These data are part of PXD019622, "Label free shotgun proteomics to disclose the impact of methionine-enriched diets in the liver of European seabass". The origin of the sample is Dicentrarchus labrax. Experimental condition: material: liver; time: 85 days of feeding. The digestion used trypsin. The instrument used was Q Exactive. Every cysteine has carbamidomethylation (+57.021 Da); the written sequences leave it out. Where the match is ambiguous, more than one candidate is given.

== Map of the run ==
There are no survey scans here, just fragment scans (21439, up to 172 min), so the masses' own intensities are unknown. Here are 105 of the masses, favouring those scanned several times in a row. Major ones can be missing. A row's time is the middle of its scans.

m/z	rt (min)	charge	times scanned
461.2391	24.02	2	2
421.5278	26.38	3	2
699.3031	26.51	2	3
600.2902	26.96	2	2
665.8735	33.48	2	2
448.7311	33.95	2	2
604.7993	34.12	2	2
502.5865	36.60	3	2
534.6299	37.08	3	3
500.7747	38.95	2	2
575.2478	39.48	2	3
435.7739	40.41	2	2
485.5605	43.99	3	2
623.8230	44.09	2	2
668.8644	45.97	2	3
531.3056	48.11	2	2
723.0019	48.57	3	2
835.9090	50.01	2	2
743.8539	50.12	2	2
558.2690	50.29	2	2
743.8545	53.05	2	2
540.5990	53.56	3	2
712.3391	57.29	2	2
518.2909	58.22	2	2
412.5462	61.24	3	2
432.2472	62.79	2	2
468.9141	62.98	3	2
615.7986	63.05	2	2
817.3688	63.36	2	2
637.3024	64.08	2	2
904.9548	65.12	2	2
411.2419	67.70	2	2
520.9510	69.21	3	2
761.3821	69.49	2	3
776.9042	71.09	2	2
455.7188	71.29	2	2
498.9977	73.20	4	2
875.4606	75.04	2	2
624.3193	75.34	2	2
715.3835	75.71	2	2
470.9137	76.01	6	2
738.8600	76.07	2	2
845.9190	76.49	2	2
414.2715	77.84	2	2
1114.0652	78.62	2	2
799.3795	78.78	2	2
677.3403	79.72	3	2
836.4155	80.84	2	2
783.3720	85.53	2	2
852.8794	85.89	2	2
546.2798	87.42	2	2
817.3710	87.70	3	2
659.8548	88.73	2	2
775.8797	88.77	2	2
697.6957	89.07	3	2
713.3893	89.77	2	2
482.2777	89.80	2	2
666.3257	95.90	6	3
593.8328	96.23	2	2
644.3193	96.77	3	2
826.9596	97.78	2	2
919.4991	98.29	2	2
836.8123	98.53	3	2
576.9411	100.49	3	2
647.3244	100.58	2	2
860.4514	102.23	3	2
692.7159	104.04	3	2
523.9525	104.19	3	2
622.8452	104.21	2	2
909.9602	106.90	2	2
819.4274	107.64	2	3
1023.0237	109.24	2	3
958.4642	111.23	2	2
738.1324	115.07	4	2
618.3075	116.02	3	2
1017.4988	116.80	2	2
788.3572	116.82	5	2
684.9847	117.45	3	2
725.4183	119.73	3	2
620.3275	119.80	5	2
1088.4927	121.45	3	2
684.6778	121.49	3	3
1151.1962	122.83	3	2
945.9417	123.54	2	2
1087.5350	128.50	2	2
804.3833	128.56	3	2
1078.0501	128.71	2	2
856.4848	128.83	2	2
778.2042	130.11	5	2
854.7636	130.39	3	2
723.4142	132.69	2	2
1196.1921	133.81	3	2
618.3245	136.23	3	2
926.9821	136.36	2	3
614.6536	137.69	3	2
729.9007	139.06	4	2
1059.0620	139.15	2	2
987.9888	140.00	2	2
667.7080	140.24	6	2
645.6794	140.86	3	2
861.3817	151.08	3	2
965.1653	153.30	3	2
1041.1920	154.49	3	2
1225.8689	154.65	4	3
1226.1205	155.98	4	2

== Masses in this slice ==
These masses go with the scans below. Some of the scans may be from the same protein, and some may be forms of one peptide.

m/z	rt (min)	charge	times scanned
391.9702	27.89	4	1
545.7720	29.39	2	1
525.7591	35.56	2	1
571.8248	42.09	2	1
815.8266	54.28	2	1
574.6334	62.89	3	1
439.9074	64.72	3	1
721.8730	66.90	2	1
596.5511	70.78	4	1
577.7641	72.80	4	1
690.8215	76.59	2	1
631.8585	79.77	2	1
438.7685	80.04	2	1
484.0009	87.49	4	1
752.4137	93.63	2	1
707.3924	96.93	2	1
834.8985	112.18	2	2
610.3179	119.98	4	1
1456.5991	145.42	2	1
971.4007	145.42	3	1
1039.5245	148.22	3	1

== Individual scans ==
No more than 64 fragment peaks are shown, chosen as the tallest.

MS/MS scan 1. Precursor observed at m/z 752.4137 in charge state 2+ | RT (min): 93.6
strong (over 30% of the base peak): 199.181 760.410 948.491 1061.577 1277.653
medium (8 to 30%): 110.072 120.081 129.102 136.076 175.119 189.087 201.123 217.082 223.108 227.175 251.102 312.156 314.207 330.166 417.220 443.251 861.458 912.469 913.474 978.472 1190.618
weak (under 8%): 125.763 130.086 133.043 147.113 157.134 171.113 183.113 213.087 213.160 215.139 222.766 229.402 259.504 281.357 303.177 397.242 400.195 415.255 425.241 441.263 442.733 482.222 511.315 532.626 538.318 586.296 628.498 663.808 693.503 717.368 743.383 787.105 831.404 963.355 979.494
Peak labels:
mz,ion
175.119,y1 +R
303.177,y2 +Q
417.220,y3 +N
760.410,y6 +PFV
861.458,y7 +T
948.491,y8 +S
1061.577,y9 +L
1190.618,y10 +E
1277.653,y11 +S
227.175,b2 +LI
314.207,b3 +S
443.251,b4 +E
400.195,y3-NH3
743.383,y6-NH3
425.241,b4-H2O
538.318,b5-H2O
199.181,a2
415.255,a4
183.113,int. IS-H2O
189.087,int. ST
201.123,int. IS
217.082,int. SE
312.156,int. ISE-H2O
330.166,int. ISE
586.296,int. PFVNQ
120.081,imm. F
Likeliest peptide: LISELSTPFVNQR
Confidence in the match: 99%

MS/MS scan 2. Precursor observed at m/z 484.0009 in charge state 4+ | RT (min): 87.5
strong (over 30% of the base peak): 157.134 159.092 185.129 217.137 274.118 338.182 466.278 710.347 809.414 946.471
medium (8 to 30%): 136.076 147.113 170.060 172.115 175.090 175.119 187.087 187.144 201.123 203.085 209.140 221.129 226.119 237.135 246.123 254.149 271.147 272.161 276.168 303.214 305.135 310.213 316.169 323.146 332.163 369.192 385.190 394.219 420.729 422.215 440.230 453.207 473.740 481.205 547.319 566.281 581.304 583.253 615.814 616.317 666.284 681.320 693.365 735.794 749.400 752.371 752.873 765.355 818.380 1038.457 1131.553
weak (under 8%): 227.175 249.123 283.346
Peak labels:
mz,ion
147.113,y1 +K
303.214,y2 +R
466.278,y3 +Y
581.304,y4 +D
710.347,y5 +E
809.414,y6 +V
946.471,y7 +H
473.740,y7++
1131.553,y9 +GQ
566.281,y9++
615.814,y10++ +V
752.371,y12++ +SW
185.129,b2 +IA
316.169,b3 +M
157.134,a2
175.090,int. AM-CO
201.123,int. IS
203.085,int. AM
209.140,int. HV-CO
237.135,int. HV
246.123,int. SW-CO
274.118,int. SW
323.146,int. GQH
332.163,int. MIS
422.215,int. VGQH
481.205,int. HVED
136.076,imm. Y
159.092,imm. W
616.317,y10++ M+1
752.873,y12++ M+1
Likeliest peptide: IAMISWVGQHVEDYRK as its M+1 isotope
Confidence in the match: 99%

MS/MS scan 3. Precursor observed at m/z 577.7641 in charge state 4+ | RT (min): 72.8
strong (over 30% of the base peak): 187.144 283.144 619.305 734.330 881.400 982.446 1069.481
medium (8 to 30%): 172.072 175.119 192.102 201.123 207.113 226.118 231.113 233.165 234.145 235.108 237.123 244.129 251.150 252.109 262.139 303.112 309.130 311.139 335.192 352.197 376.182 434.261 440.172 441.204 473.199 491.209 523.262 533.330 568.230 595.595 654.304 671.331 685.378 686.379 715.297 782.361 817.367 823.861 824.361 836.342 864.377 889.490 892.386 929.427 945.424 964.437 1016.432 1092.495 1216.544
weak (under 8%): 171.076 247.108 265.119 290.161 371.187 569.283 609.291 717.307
Peak labels:
mz,ion
262.139,y2 +DK
376.182,y3 +N
491.209,y4 +D
619.305,y5 +K
734.330,y6 +D
881.400,y7 +F
441.204,y7++
982.446,y8 +T
1069.481,y9 +S
1216.544,y10 +F
823.861,y14++
892.386,y15++ +H
311.139,b2 +FY
964.437,b8
1092.495,b9 +Q
244.129,y2-H2O
473.199,y4-H2O
717.307,y6-NH3
864.377,y7-NH3
283.144,a2
172.072,int. NG
207.113,int. FS-CO
235.108,int. FS
237.123,int. YT-CO
247.108,int. YT-H2O
251.150,int. LH
252.109,int. HN
265.119,int. YT
303.112,int. NGM
309.130,int. HNG
352.197,int. TLH
440.172,int. HNGM
824.361,y14++ M+1
Likeliest peptide: FYTLHNGMQFSTFDKDNDK
Confidence in the match: 99%

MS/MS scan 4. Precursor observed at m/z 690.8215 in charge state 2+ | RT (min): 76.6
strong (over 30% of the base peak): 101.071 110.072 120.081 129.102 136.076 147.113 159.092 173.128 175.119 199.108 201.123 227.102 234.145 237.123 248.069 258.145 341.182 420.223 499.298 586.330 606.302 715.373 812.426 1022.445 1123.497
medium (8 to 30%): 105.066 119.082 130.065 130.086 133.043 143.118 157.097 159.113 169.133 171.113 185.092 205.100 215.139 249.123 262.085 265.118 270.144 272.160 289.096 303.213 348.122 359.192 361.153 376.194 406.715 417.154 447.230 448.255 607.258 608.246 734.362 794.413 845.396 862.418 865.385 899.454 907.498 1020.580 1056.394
Peak labels:
mz,ion
147.113,y1 +K
234.145,y2 +S
420.223,y3 +W
606.302,y4 +W
734.362,y5 +Q
862.418,y6 +Q
1022.445,y7 +C
1123.497,y8 +T
258.145,b3 +SGL
359.192,b4 +T
129.102,y1-H2O
130.086,y1-NH3
845.396,y6-NH3
341.182,b4-H2O
272.160,int. GLT
417.154,int. CQQ
101.071,imm. Q
133.043,imm. C(cam)
159.092,imm. W
Likeliest peptide: SGLTCQQWWSK
Confidence in the match: 99%

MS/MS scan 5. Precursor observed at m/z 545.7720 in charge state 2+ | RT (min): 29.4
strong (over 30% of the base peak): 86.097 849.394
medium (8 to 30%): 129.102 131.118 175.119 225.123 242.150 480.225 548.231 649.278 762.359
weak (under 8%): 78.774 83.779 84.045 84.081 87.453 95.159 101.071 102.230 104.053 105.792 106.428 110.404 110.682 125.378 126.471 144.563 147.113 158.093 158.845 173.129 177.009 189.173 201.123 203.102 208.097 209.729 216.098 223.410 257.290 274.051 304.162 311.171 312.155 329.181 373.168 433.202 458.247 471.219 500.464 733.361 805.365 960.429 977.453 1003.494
Peak labels:
mz,ion
175.119,y1 +R
304.162,y2 +E
433.202,y3 +E
548.231,y4 +D
649.278,y5 +T
762.359,y6 +L
849.394,y7 +S
977.453,y8 +Q
242.150,b2 +IQ
329.181,b3 +S
158.093,y1-NH3
373.168,y6-NH3++
960.429,y8-NH3
480.225,y8-H2O++
225.123,b2-NH3
311.171,b3-H2O
312.155,b3-NH3
173.129,int. SL-CO
201.123,int. SL
216.098,int. QS
84.045,imm. E-H2O
86.097,imm. L/I
101.071,imm. Q
Likeliest peptide: IQSLTDEER
Confidence in the match: 99%

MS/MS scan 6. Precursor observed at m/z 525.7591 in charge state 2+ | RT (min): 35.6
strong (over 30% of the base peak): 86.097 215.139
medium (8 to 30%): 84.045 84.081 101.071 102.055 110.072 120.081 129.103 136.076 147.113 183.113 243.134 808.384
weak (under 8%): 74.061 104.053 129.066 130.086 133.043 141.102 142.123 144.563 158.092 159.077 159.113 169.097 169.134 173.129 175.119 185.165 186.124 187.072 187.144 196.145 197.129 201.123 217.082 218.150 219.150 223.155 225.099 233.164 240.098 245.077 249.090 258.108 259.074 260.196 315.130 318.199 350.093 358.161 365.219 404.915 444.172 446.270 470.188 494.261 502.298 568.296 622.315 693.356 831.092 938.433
Peak labels:
mz,ion
147.113,y1 +K
218.150,y2 +A
365.219,y3 +F
494.261,y4 +E
622.315,y5 +Q
693.356,y6 +A
808.384,y7 +D
243.134,b2 +LE
358.161,b3 +D
129.103,y1-H2O
130.086,y1-NH3
201.123,y2-NH3
215.139,a2
159.077,int. DA-CO
187.072,int. DA
217.082,int. ED-CO
240.098,int. QE-H2O
245.077,int. ED
258.108,int. QE
315.130,int. DAQ
444.172,int. EDAQ
84.045,imm. E-H2O
84.081,imm. K-NH3
86.097,imm. L/I
101.071,imm. Q
102.055,imm. E
120.081,imm. F
Likeliest peptide: LEDAQEFAK
Confidence in the match: 99%

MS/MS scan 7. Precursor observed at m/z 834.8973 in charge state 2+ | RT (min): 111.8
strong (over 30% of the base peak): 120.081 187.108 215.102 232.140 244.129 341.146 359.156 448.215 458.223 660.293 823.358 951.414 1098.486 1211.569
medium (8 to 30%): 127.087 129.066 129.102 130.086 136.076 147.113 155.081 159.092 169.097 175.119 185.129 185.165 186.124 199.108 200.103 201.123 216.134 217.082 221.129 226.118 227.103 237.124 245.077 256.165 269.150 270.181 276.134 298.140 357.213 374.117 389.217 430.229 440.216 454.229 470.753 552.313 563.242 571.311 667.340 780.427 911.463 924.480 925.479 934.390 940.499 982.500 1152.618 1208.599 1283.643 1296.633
Peak labels:
mz,ion
175.119,y1 +R
232.140,y2 +G
448.215,y4 +TD
563.242,y5 +D
660.293,y6 +P
823.358,y7 +Y
951.414,y8 +Q
1098.486,y9 +F
1211.569,y10 +L
215.102,b2 +DV
359.156,b4 +SG
458.223,b5 +V
571.311,b6 +L
934.390,y8-NH3
341.146,b4-H2O
440.216,b5-H2O
187.108,a2
430.229,a5
217.082,int. DT
226.118,int. VSG-H2O
244.129,int. VSG
270.181,int. GVL
276.134,int. FQ
357.213,int. SGVL
389.217,int. LFQ
120.081,imm. F
136.076,imm. Y
Likeliest peptide: DVSGVLFQYPDTDGR
Confidence in the match: 99%

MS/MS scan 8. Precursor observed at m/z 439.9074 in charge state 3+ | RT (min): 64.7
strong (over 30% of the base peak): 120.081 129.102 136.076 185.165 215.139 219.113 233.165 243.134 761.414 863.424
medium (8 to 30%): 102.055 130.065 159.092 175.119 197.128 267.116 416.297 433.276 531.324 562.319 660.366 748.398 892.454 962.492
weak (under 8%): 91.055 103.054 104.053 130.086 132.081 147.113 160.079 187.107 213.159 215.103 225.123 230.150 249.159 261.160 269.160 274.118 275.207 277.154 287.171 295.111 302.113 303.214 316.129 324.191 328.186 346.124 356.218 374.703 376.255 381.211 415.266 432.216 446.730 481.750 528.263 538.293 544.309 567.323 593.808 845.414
Peak labels:
mz,ion
147.113,y1 +K
275.207,y2 +K
376.255,y3 +T
433.276,y4 +G
562.319,y5 +E
748.398,y6 +W
374.703,y6++
863.424,y7 +D
432.216,y7++
962.492,y8 +V
481.750,y8++
538.293,y9++ +L
243.134,b2 +IE
356.218,b3 +L
129.102,y1-H2O
130.086,y1-NH3
415.266,y4-H2O
544.309,y5-H2O
845.414,y7-H2O
593.808,y10-H2O++
225.123,b2-H2O
215.139,a2
269.160,int. GTK-H2O
287.171,int. GTK
328.186,int. LVD
102.055,imm. E
159.092,imm. W
Likeliest peptide: IELVDWEGTKK
Confidence in the match: 99%
Likely interfering peptide: FLYMTEDLKR, charge 3, m/z 439.23; its peaks: y1 175.119, b2 261.160, y2 303.214, y3 416.297, y4 531.324, y5 660.366, y6 761.414, y7 892.454

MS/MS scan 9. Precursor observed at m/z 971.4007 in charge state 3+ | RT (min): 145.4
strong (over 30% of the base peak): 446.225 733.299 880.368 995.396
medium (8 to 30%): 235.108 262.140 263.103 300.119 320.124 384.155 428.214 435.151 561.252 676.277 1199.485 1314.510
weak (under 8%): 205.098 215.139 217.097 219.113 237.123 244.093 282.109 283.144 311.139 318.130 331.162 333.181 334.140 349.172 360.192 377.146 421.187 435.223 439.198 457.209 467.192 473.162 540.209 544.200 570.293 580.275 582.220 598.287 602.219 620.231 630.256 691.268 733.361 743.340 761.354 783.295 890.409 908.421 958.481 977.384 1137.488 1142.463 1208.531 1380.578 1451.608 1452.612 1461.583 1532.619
Peak labels:
mz,ion
262.140,y2 +DK
349.172,y3 +S
446.225,y4 +P
561.252,y5 +D
676.277,y6 +D
733.299,y7 +G
880.368,y8 +F
995.396,y9 +D
1142.463,y10 +F
1199.485,y11 +G
1314.510,y12 +D
1461.583,y13 +F
1532.619,y14 +A
215.139,b2 +LT
435.223,b4 +YG
598.287,b5 +Y
761.354,b6 +Y
908.421,b7 +F
1137.488,b10 +GGD
1208.531,b11 +A
1380.578,b13 +GD
1451.608,b14 +A
331.162,y3-H2O
428.214,y4-H2O
977.384,y9-H2O
360.192,b3-H2O
580.275,b5-H2O
743.340,b6-H2O
890.409,b7-H2O
570.293,a5
733.361,a6
205.098,int. FG
219.113,int. AF
235.108,int. FD-CO
244.093,int. GDA
263.103,int. FD
282.109,int. DPS-H2O
283.144,int. YF-CO
300.119,int. DPS
311.139,int. YF
320.124,int. FDG
334.140,int. DAF
377.146,int. FGGD
384.155,int. YGY
435.151,int. DGFD
467.192,int. FDGF
1452.612,b14 M+1
Likeliest peptide: LTYGYYFGGDAGDAFDGFDFGDDPSDK
Confidence in the match: 99%

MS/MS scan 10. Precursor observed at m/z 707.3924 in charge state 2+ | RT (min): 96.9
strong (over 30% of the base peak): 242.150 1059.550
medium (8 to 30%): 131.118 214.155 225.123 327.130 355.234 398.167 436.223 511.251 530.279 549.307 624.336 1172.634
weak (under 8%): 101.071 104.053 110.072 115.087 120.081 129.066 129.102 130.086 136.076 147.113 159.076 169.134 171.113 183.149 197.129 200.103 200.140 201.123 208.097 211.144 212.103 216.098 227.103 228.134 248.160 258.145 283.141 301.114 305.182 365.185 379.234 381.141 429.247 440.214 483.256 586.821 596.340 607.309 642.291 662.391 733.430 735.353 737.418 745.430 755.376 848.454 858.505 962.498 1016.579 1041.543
Peak labels:
mz,ion
147.113,y1 +K
248.160,y2 +T
305.182,y3 +G
436.223,y4 +M
549.307,y5 +I
662.391,y6 +I
733.430,y7 +A
848.454,y8 +D
962.498,y9 +N
1059.550,y10 +P
530.279,y10++
1172.634,y11 +L
586.821,y11++
242.150,b2 +IQ
355.234,b3 +L
129.102,y1-H2O
130.086,y1-NH3
1041.543,y10-H2O
225.123,b2-NH3
214.155,a2
159.076,int. GT
183.149,int. LP-CO
211.144,int. LP
212.103,int. PN
301.114,int. NDA
327.130,int. PND
398.167,int. PNDA
440.214,int. LPND
511.251,int. PNDAI
624.336,int. PNDAII
101.071,imm. Q
104.053,imm. M
Likeliest peptide: IQLPNDAIIMGTK
Confidence in the match: 99%

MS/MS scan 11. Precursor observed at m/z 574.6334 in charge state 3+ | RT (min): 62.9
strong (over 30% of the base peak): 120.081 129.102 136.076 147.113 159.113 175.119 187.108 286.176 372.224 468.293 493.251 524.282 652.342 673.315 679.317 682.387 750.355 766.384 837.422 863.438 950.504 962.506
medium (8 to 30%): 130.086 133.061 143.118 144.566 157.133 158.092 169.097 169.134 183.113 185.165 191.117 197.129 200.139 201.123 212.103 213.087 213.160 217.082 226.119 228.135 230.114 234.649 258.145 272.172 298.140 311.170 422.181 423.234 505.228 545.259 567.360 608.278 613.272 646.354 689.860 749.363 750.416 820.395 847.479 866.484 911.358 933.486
Peak labels:
mz,ion
175.119,y1 +R
423.234,y3 +TF
524.282,y4 +T
652.342,y5 +Q
766.384,y6 +N
837.422,y7 +A
950.504,y8 +L
187.108,b2 +VS
545.259,b5 +ETQ
673.315,b6 +Q
158.092,y1-NH3
749.363,y6-NH3
820.395,y7-NH3
933.486,y8-NH3
169.097,b2-H2O
298.140,b3-H2O
159.113,a2
120.081,imm. F
Likeliest peptide: VSETQQVLANQTTFR
Confidence in the match: 99%

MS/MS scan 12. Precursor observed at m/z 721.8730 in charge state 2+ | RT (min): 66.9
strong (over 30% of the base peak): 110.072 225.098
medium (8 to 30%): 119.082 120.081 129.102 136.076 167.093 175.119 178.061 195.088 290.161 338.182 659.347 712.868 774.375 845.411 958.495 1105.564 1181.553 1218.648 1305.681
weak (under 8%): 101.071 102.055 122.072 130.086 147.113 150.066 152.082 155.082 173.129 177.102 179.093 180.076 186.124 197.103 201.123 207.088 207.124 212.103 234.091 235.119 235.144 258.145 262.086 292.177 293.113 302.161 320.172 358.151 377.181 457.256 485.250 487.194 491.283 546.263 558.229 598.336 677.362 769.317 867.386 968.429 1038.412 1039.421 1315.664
Peak labels:
mz,ion
175.119,y1 +R
546.263,y4 +NQE
659.347,y5 +I
774.375,y6 +D
845.411,y7 +A
958.495,y8 +L
1105.564,y9 +F
1218.648,y10 +L
1305.681,y11 +S
225.098,b2 +HS
338.182,b3 +L
485.250,b4 +F
598.336,b5 +L
207.088,b2-H2O
320.172,b3-H2O
197.103,a2
457.256,a4
712.868,p-H2O++
173.129,int. SL-CO
201.123,int. SL
101.071,imm. Q
102.055,imm. E
110.072,imm. H
120.081,imm. F
Likeliest peptide: HSLFLADINQER
Confidence in the match: 99%
Likely interfering peptide: GHYEAKEEGFQPGGASLHSIMTPHGPDGECFEK, charge 5, m/z 720.73; its peaks: y1 147.113, b2 195.088, b3 358.151, b4 487.194, b5 558.229, y6 769.317

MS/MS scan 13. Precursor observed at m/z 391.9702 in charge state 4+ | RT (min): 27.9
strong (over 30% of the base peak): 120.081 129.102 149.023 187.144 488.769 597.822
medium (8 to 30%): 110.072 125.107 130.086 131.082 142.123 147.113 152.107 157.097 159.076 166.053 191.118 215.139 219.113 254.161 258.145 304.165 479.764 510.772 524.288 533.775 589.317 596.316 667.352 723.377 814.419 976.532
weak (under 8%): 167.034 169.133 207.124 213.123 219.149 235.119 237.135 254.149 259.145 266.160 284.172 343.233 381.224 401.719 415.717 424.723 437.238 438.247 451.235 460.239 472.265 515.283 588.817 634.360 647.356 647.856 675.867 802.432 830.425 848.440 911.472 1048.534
Peak labels:
mz,ion
147.113,y1 +K
284.172,y2 +H
381.224,y3 +P
191.118,y3++
438.247,y4 +G
723.377,y7 +PST
976.532,y9 +PR
488.769,y9++
524.288,y10++ +A
597.822,y11++ +F
647.356,y12++ +V
675.867,y13++ +G
215.139,b2 +LT
129.102,y1-H2O
130.086,y1-NH3
266.160,y2-H2O
479.764,y9-H2O++
515.283,y10-H2O++
588.817,y11-H2O++
667.352,y13-NH3++
254.149,b3-H2O
187.144,a2
131.082,int. TG-CO
157.097,int. GV
159.076,int. TG
207.124,int. PH-CO
219.113,int. FA
235.119,int. PH
254.161,int. PR
258.145,int. TGV
304.165,int. GVF
472.265,int. FAPR
596.316,int. PRPSTG
110.072,imm. H
120.081,imm. F
647.856,y12++ M+1
Likeliest peptide: LTGVFAPRPSTGPHK
Confidence in the match: 99%

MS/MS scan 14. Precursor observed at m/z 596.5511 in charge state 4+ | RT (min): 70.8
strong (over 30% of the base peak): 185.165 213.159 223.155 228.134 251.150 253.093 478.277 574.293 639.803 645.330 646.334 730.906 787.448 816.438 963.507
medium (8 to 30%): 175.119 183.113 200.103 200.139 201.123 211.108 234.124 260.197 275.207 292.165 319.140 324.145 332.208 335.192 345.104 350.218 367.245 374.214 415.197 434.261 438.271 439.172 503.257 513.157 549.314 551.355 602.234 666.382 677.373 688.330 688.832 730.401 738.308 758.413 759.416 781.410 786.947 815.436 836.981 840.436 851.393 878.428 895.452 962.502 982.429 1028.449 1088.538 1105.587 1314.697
Peak labels:
mz,ion
275.207,y2 +KK
438.271,y3 +Y
551.355,y4 +L
666.382,y5 +D
781.410,y6 +D
895.452,y7 +N
1105.587,y9 +PL
251.150,b2 +HL
350.218,b3 +V
478.277,b4 +Q
549.314,b5 +A
677.373,b6 +Q
840.436,b7 +Y
639.803,b10++ +WHD
688.330,b11++ +P
878.428,y7-NH3
332.208,b3-H2O
223.155,a2
345.104,int. NDD
439.172,int. WHD
602.234,int. YWHD
688.832,b11++ M+1
Likeliest peptide: HLVQAQYWHDPLNDDLYKK
Confidence in the match: 99%

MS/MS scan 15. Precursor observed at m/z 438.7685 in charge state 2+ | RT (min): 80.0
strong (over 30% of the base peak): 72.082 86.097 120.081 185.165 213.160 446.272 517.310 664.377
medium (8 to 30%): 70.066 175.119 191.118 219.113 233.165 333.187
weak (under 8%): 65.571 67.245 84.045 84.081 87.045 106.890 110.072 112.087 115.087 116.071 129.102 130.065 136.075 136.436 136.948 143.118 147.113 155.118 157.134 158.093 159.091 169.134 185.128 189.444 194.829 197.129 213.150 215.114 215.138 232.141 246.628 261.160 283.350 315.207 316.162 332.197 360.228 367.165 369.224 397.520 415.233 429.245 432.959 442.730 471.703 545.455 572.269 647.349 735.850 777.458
Peak labels:
mz,ion
175.119,y1 +R
232.141,y2 +G
333.187,y3 +T
446.272,y4 +L
517.310,y5 +A
664.377,y6 +F
777.458,y7 +L
213.160,b2 +VL
360.228,b3 +F
158.093,y1-NH3
215.114,y2-NH3
316.162,y3-NH3
429.245,y4-NH3
647.349,y6-NH3
185.165,a2
157.134,int. AL-CO
185.128,int. AL
191.118,int. FA-CO
197.129,int. LT-H2O
215.138,int. LT
219.113,int. FA
233.165,int. LF-CO
261.160,int. LF
332.197,int. LFA
72.082,imm. V
86.097,imm. L/I
112.087,imm. R-NH3
120.081,imm. F
Likeliest peptide: VLFALTGR
Confidence in the match: 99%

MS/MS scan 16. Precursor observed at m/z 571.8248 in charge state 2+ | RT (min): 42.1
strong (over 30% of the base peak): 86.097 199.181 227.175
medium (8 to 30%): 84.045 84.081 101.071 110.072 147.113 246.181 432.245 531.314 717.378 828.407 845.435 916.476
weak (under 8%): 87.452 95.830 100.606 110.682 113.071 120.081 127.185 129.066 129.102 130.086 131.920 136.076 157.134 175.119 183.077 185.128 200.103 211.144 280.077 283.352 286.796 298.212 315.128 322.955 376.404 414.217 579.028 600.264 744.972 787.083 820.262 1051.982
Peak labels:
mz,ion
147.113,y1 +K
246.181,y2 +V
432.245,y4 +GE
531.314,y5 +V
717.378,y7 +GE
845.435,y8 +Q
916.476,y9 +A
227.175,b2 +LL
298.212,b3 +A
129.102,y1-H2O
130.086,y1-NH3
828.407,y8-NH3
414.217,y8-H2O++
199.181,a2
157.134,int. LA-CO
185.128,int. LA
200.103,int. AQ
315.128,int. QGE
84.045,imm. E-H2O
84.081,imm. K-NH3
86.097,imm. L/I
101.071,imm. Q
Likeliest peptide: LLAQGEVGEVK
Confidence in the match: 99%

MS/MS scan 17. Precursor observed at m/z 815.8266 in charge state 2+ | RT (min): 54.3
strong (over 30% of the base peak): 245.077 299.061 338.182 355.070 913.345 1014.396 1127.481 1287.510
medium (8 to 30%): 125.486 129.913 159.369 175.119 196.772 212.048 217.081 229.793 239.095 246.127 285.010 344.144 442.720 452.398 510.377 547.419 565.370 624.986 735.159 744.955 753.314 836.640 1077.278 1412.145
Peak labels:
mz,ion
175.119,y1 +R
338.182,y2 +Y
753.314,y6
913.345,y7 +C
1014.396,y8 +T
1127.481,y9 +I
1287.510,y10 +C
245.077,b2 +DE
344.144,b3 +V
217.081,a2
Likeliest peptide: DEVCITCNGEDYR
Confidence in the match: 99%

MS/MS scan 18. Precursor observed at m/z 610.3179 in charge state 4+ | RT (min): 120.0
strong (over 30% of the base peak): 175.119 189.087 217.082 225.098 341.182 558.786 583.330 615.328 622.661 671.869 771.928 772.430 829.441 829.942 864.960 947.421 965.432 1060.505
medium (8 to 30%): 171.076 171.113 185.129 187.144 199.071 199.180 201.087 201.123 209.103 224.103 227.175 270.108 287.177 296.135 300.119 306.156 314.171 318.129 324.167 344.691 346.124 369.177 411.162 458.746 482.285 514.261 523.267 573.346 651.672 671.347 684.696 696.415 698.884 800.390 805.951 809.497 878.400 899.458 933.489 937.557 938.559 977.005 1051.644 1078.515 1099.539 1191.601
Peak labels:
mz,ion
175.119,y1 +R
573.346,y4 +EIR
287.177,y4++
344.691,y5++ +D
458.746,y7++ +VE
523.267,y8++ +E
558.786,y9++ +A
615.328,y10++ +L
671.869,y11++ +L
771.928,y13++ +SL
829.441,y14++ +D
864.960,y15++ +A
933.489,y16++ +H
622.661,y16+++
977.005,y17++ +S
651.672,y17+++
684.696,y18+++ +V
217.082,b2 +ES
671.347,y5-NH3
800.390,y6-NH3
899.458,y7-NH3
514.261,y8-H2O++
1099.539,y9-NH3
199.071,b2-H2O
270.108,b3-H2O
369.177,b4-H2O
878.400,b9-H2O
965.432,b10-H2O
1078.515,b11-H2O
1191.601,b12-H2O
189.087,a2
171.113,int. AV
185.129,int. LA
199.180,int. LL-CO
201.087,int. AE
201.123,int. SL
209.103,int. HA
225.098,int. SH
227.175,int. LL
296.135,int. SHA
306.156,int. VSH-H2O
314.171,int. LAE
324.167,int. VSH
411.162,int. SHAD
772.430,y13++ M+1
829.942,y14++ M+1
Likeliest peptide: ESAVVSHADSLLLAEVEDEIRR
Confidence in the match: 99%

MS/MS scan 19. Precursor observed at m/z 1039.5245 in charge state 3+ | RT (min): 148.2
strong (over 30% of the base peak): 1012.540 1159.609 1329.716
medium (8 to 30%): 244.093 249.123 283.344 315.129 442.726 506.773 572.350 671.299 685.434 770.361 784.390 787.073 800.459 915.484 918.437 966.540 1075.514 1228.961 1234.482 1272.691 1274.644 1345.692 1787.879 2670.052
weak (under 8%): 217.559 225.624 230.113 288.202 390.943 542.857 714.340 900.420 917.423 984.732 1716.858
Peak labels:
mz,ion
288.202,y2 +IR
572.350,y5 +ANV
685.434,y6 +L
800.459,y7 +D
915.484,y8 +D
1012.540,y9 +P
506.773,y9++
1159.609,y10 +F
1272.691,y11 +I
1329.716,y12 +G
770.361,b7
230.113,int. SAA
315.129,int. DAQ
Likeliest peptide: VDDAQQLFALSAAAEEQGIFPDDLANVIR
Confidence in the match: 90%

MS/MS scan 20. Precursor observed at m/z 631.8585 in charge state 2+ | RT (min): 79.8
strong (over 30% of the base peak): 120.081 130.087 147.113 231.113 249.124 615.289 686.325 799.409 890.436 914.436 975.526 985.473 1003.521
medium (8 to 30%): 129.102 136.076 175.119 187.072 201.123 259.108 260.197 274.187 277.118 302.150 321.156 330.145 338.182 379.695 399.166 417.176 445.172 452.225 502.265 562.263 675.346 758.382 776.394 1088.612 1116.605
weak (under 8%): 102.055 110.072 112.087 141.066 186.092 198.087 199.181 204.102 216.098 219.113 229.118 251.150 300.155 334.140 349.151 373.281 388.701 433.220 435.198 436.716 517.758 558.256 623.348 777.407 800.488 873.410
Peak labels:
mz,ion
147.113,y1 +K
260.197,y2 +I
373.281,y3 +L
433.220,b3 +RFE
562.263,b4 +E
675.346,b5 +L
776.394,b6 +T
388.701,b6++
890.436,b7 +N
1003.521,b8 +L
502.265,b8++
1116.605,b9 +I
129.102,y1-H2O
130.087,y1-NH3
758.382,b6-H2O
379.695,b6-H2O++
873.410,b7-NH3
436.716,b7-H2O++
975.526,a8
1088.612,a9
623.348,p-NH3++
102.055,imm. E
112.087,imm. R-NH3
120.081,imm. F
Likeliest peptide: RFEELTNLIK
Confidence in the match: 99%
Likely interfering peptide: EFADIAYNYR, charge 2, m/z 631.30; its peaks: y1 175.119, b2 277.118, y2 338.182, y3 452.225, y4 615.289, y5 686.325, y6 799.409, y7 914.436, y8 985.473

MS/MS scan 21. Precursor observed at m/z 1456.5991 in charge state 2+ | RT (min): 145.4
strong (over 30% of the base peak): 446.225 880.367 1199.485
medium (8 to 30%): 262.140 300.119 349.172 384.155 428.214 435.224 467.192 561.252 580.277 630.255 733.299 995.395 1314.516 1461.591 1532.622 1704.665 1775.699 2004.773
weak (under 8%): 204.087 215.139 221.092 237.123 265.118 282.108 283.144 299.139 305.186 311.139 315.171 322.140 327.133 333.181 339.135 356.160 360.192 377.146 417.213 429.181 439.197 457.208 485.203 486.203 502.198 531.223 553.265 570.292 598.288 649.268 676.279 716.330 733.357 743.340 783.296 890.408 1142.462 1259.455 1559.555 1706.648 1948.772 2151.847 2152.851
Same neutral mass as scan 9, in a different charge state and at about the same time. The peaks in common include scan 9's y7, y8, y9, y10, y11, y12, y13 and y14.
Peak labels:
mz,ion
262.140,y2 +DK
349.172,y3 +S
446.225,y4 +P
561.252,y5 +D
676.279,y6 +D
733.299,y7 +G
880.367,y8 +F
995.395,y9 +D
1142.462,y10 +F
1199.485,y11 +G
1314.516,y12 +D
1461.591,y13 +F
1532.622,y14 +A
1704.665,y16 +GD
1775.699,y17 +A
2004.773,y20 +GGD
2151.847,y21 +F
215.139,b2 +LT
435.224,b4 +YG
598.288,b5 +Y
428.214,y4-H2O
360.192,b3-H2O
417.213,b4-H2O
580.277,b5-H2O
743.340,b6-H2O
890.408,b7-H2O
570.292,a5
221.092,int. YG
237.123,int. TY-CO
265.118,int. TY
282.108,int. DPS-H2O
283.144,int. YF-CO
299.139,int. YY-CO
300.119,int. DPS
311.139,int. YF
322.140,int. TYG
327.133,int. YY
377.146,int. FGGD
384.155,int. YGY
467.192,int. FDGF
485.203,int. TYGY
531.223,int. GYYF
2152.851,y21 M+1
Likeliest peptide: LTYGYYFGGDAGDAFDGFDFGDDPSDK
Confidence in the match: 99%

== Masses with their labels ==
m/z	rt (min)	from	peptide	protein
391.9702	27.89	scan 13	LTGVFAPRPSTGPHK	rps4x
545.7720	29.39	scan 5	IQSLTDEER	pcbd1
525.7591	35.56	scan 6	LEDAQEFAK	dhdh.2
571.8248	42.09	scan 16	LLAQGEVGEVK	dhdh.2
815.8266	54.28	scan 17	DEVCITCNGEDYR	mst1
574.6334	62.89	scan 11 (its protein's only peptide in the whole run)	VSETQQVLANQTTFR	tgm1l1 (rests on one peptide)
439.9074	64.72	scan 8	IELVDWEGTKK	Fibrinogen gamma chain (A0A8C4IIX8)
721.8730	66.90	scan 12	HSLFLADINQER	ppt1
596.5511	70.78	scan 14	HLVQAQYWHDPLNDDLYKK	ppt1
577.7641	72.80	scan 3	FYTLHNGMQFSTFDKDNDK	Fibrinogen gamma chain (A0A8C4IIX8)
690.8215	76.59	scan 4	SGLTCQQWWSK	mst1
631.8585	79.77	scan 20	RFEELTNLIK	EIF3C
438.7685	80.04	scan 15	VLFALTGR	ap1m2
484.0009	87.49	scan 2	IAMISWVGQHVEDYRK as its M+1 isotope	si:dkey-40c11.2
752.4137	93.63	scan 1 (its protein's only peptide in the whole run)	LISELSTPFVNQR	tlcd4b (rests on one peptide)
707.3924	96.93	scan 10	IQLPNDAIIMGTK	dhdh.2
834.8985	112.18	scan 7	DVSGVLFQYPDTDGR	gldc
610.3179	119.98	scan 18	ESAVVSHADSLLLAEVEDEIRR	dhdh.2
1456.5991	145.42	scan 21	LTYGYYFGGDAGDAFDGFDFGDDPSDK	Fibrinogen gamma chain (A0A8C4IIX8)
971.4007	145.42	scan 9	LTYGYYFGGDAGDAFDGFDFGDDPSDK	Fibrinogen gamma chain (A0A8C4IIX8)
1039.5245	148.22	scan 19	VDDAQQLFALSAAAEEQGIFPDDLANVIR	a variant or close relative of Guanine nucleotide-binding protein G(i) subunit alpha-2 (A0A8C4FFE8)

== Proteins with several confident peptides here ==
- Scans 3, 8, 9 and 21: 3 peptides of Fibrinogen gamma chain (A0A8C4IIX8). These scans cover residues 268-278 and 296-341 of its 431 residues.
- Scans 4 and 17: 2 peptides of Macrophage stimulating 1 (mst1, A0A8P4K5J9). These scans cover residues 183-193 and 244-256 of its 766 residues.
- Scans 6, 10, 16 and 18: 4 peptides of Trans-1,2-dihydrobenzene-1,2-diol dehydrogenase (dhdh.2, A0A8P4K8B3). These scans cover residues 39-47, 138-148, 232-244 and 302-323 of its 334 residues.
- Scans 12 and 14: 2 peptides of Palmitoyl-protein thioesterase 1 (ppt1, A0A8P4GG57). These scans cover residues 190-220 of its 317 residues.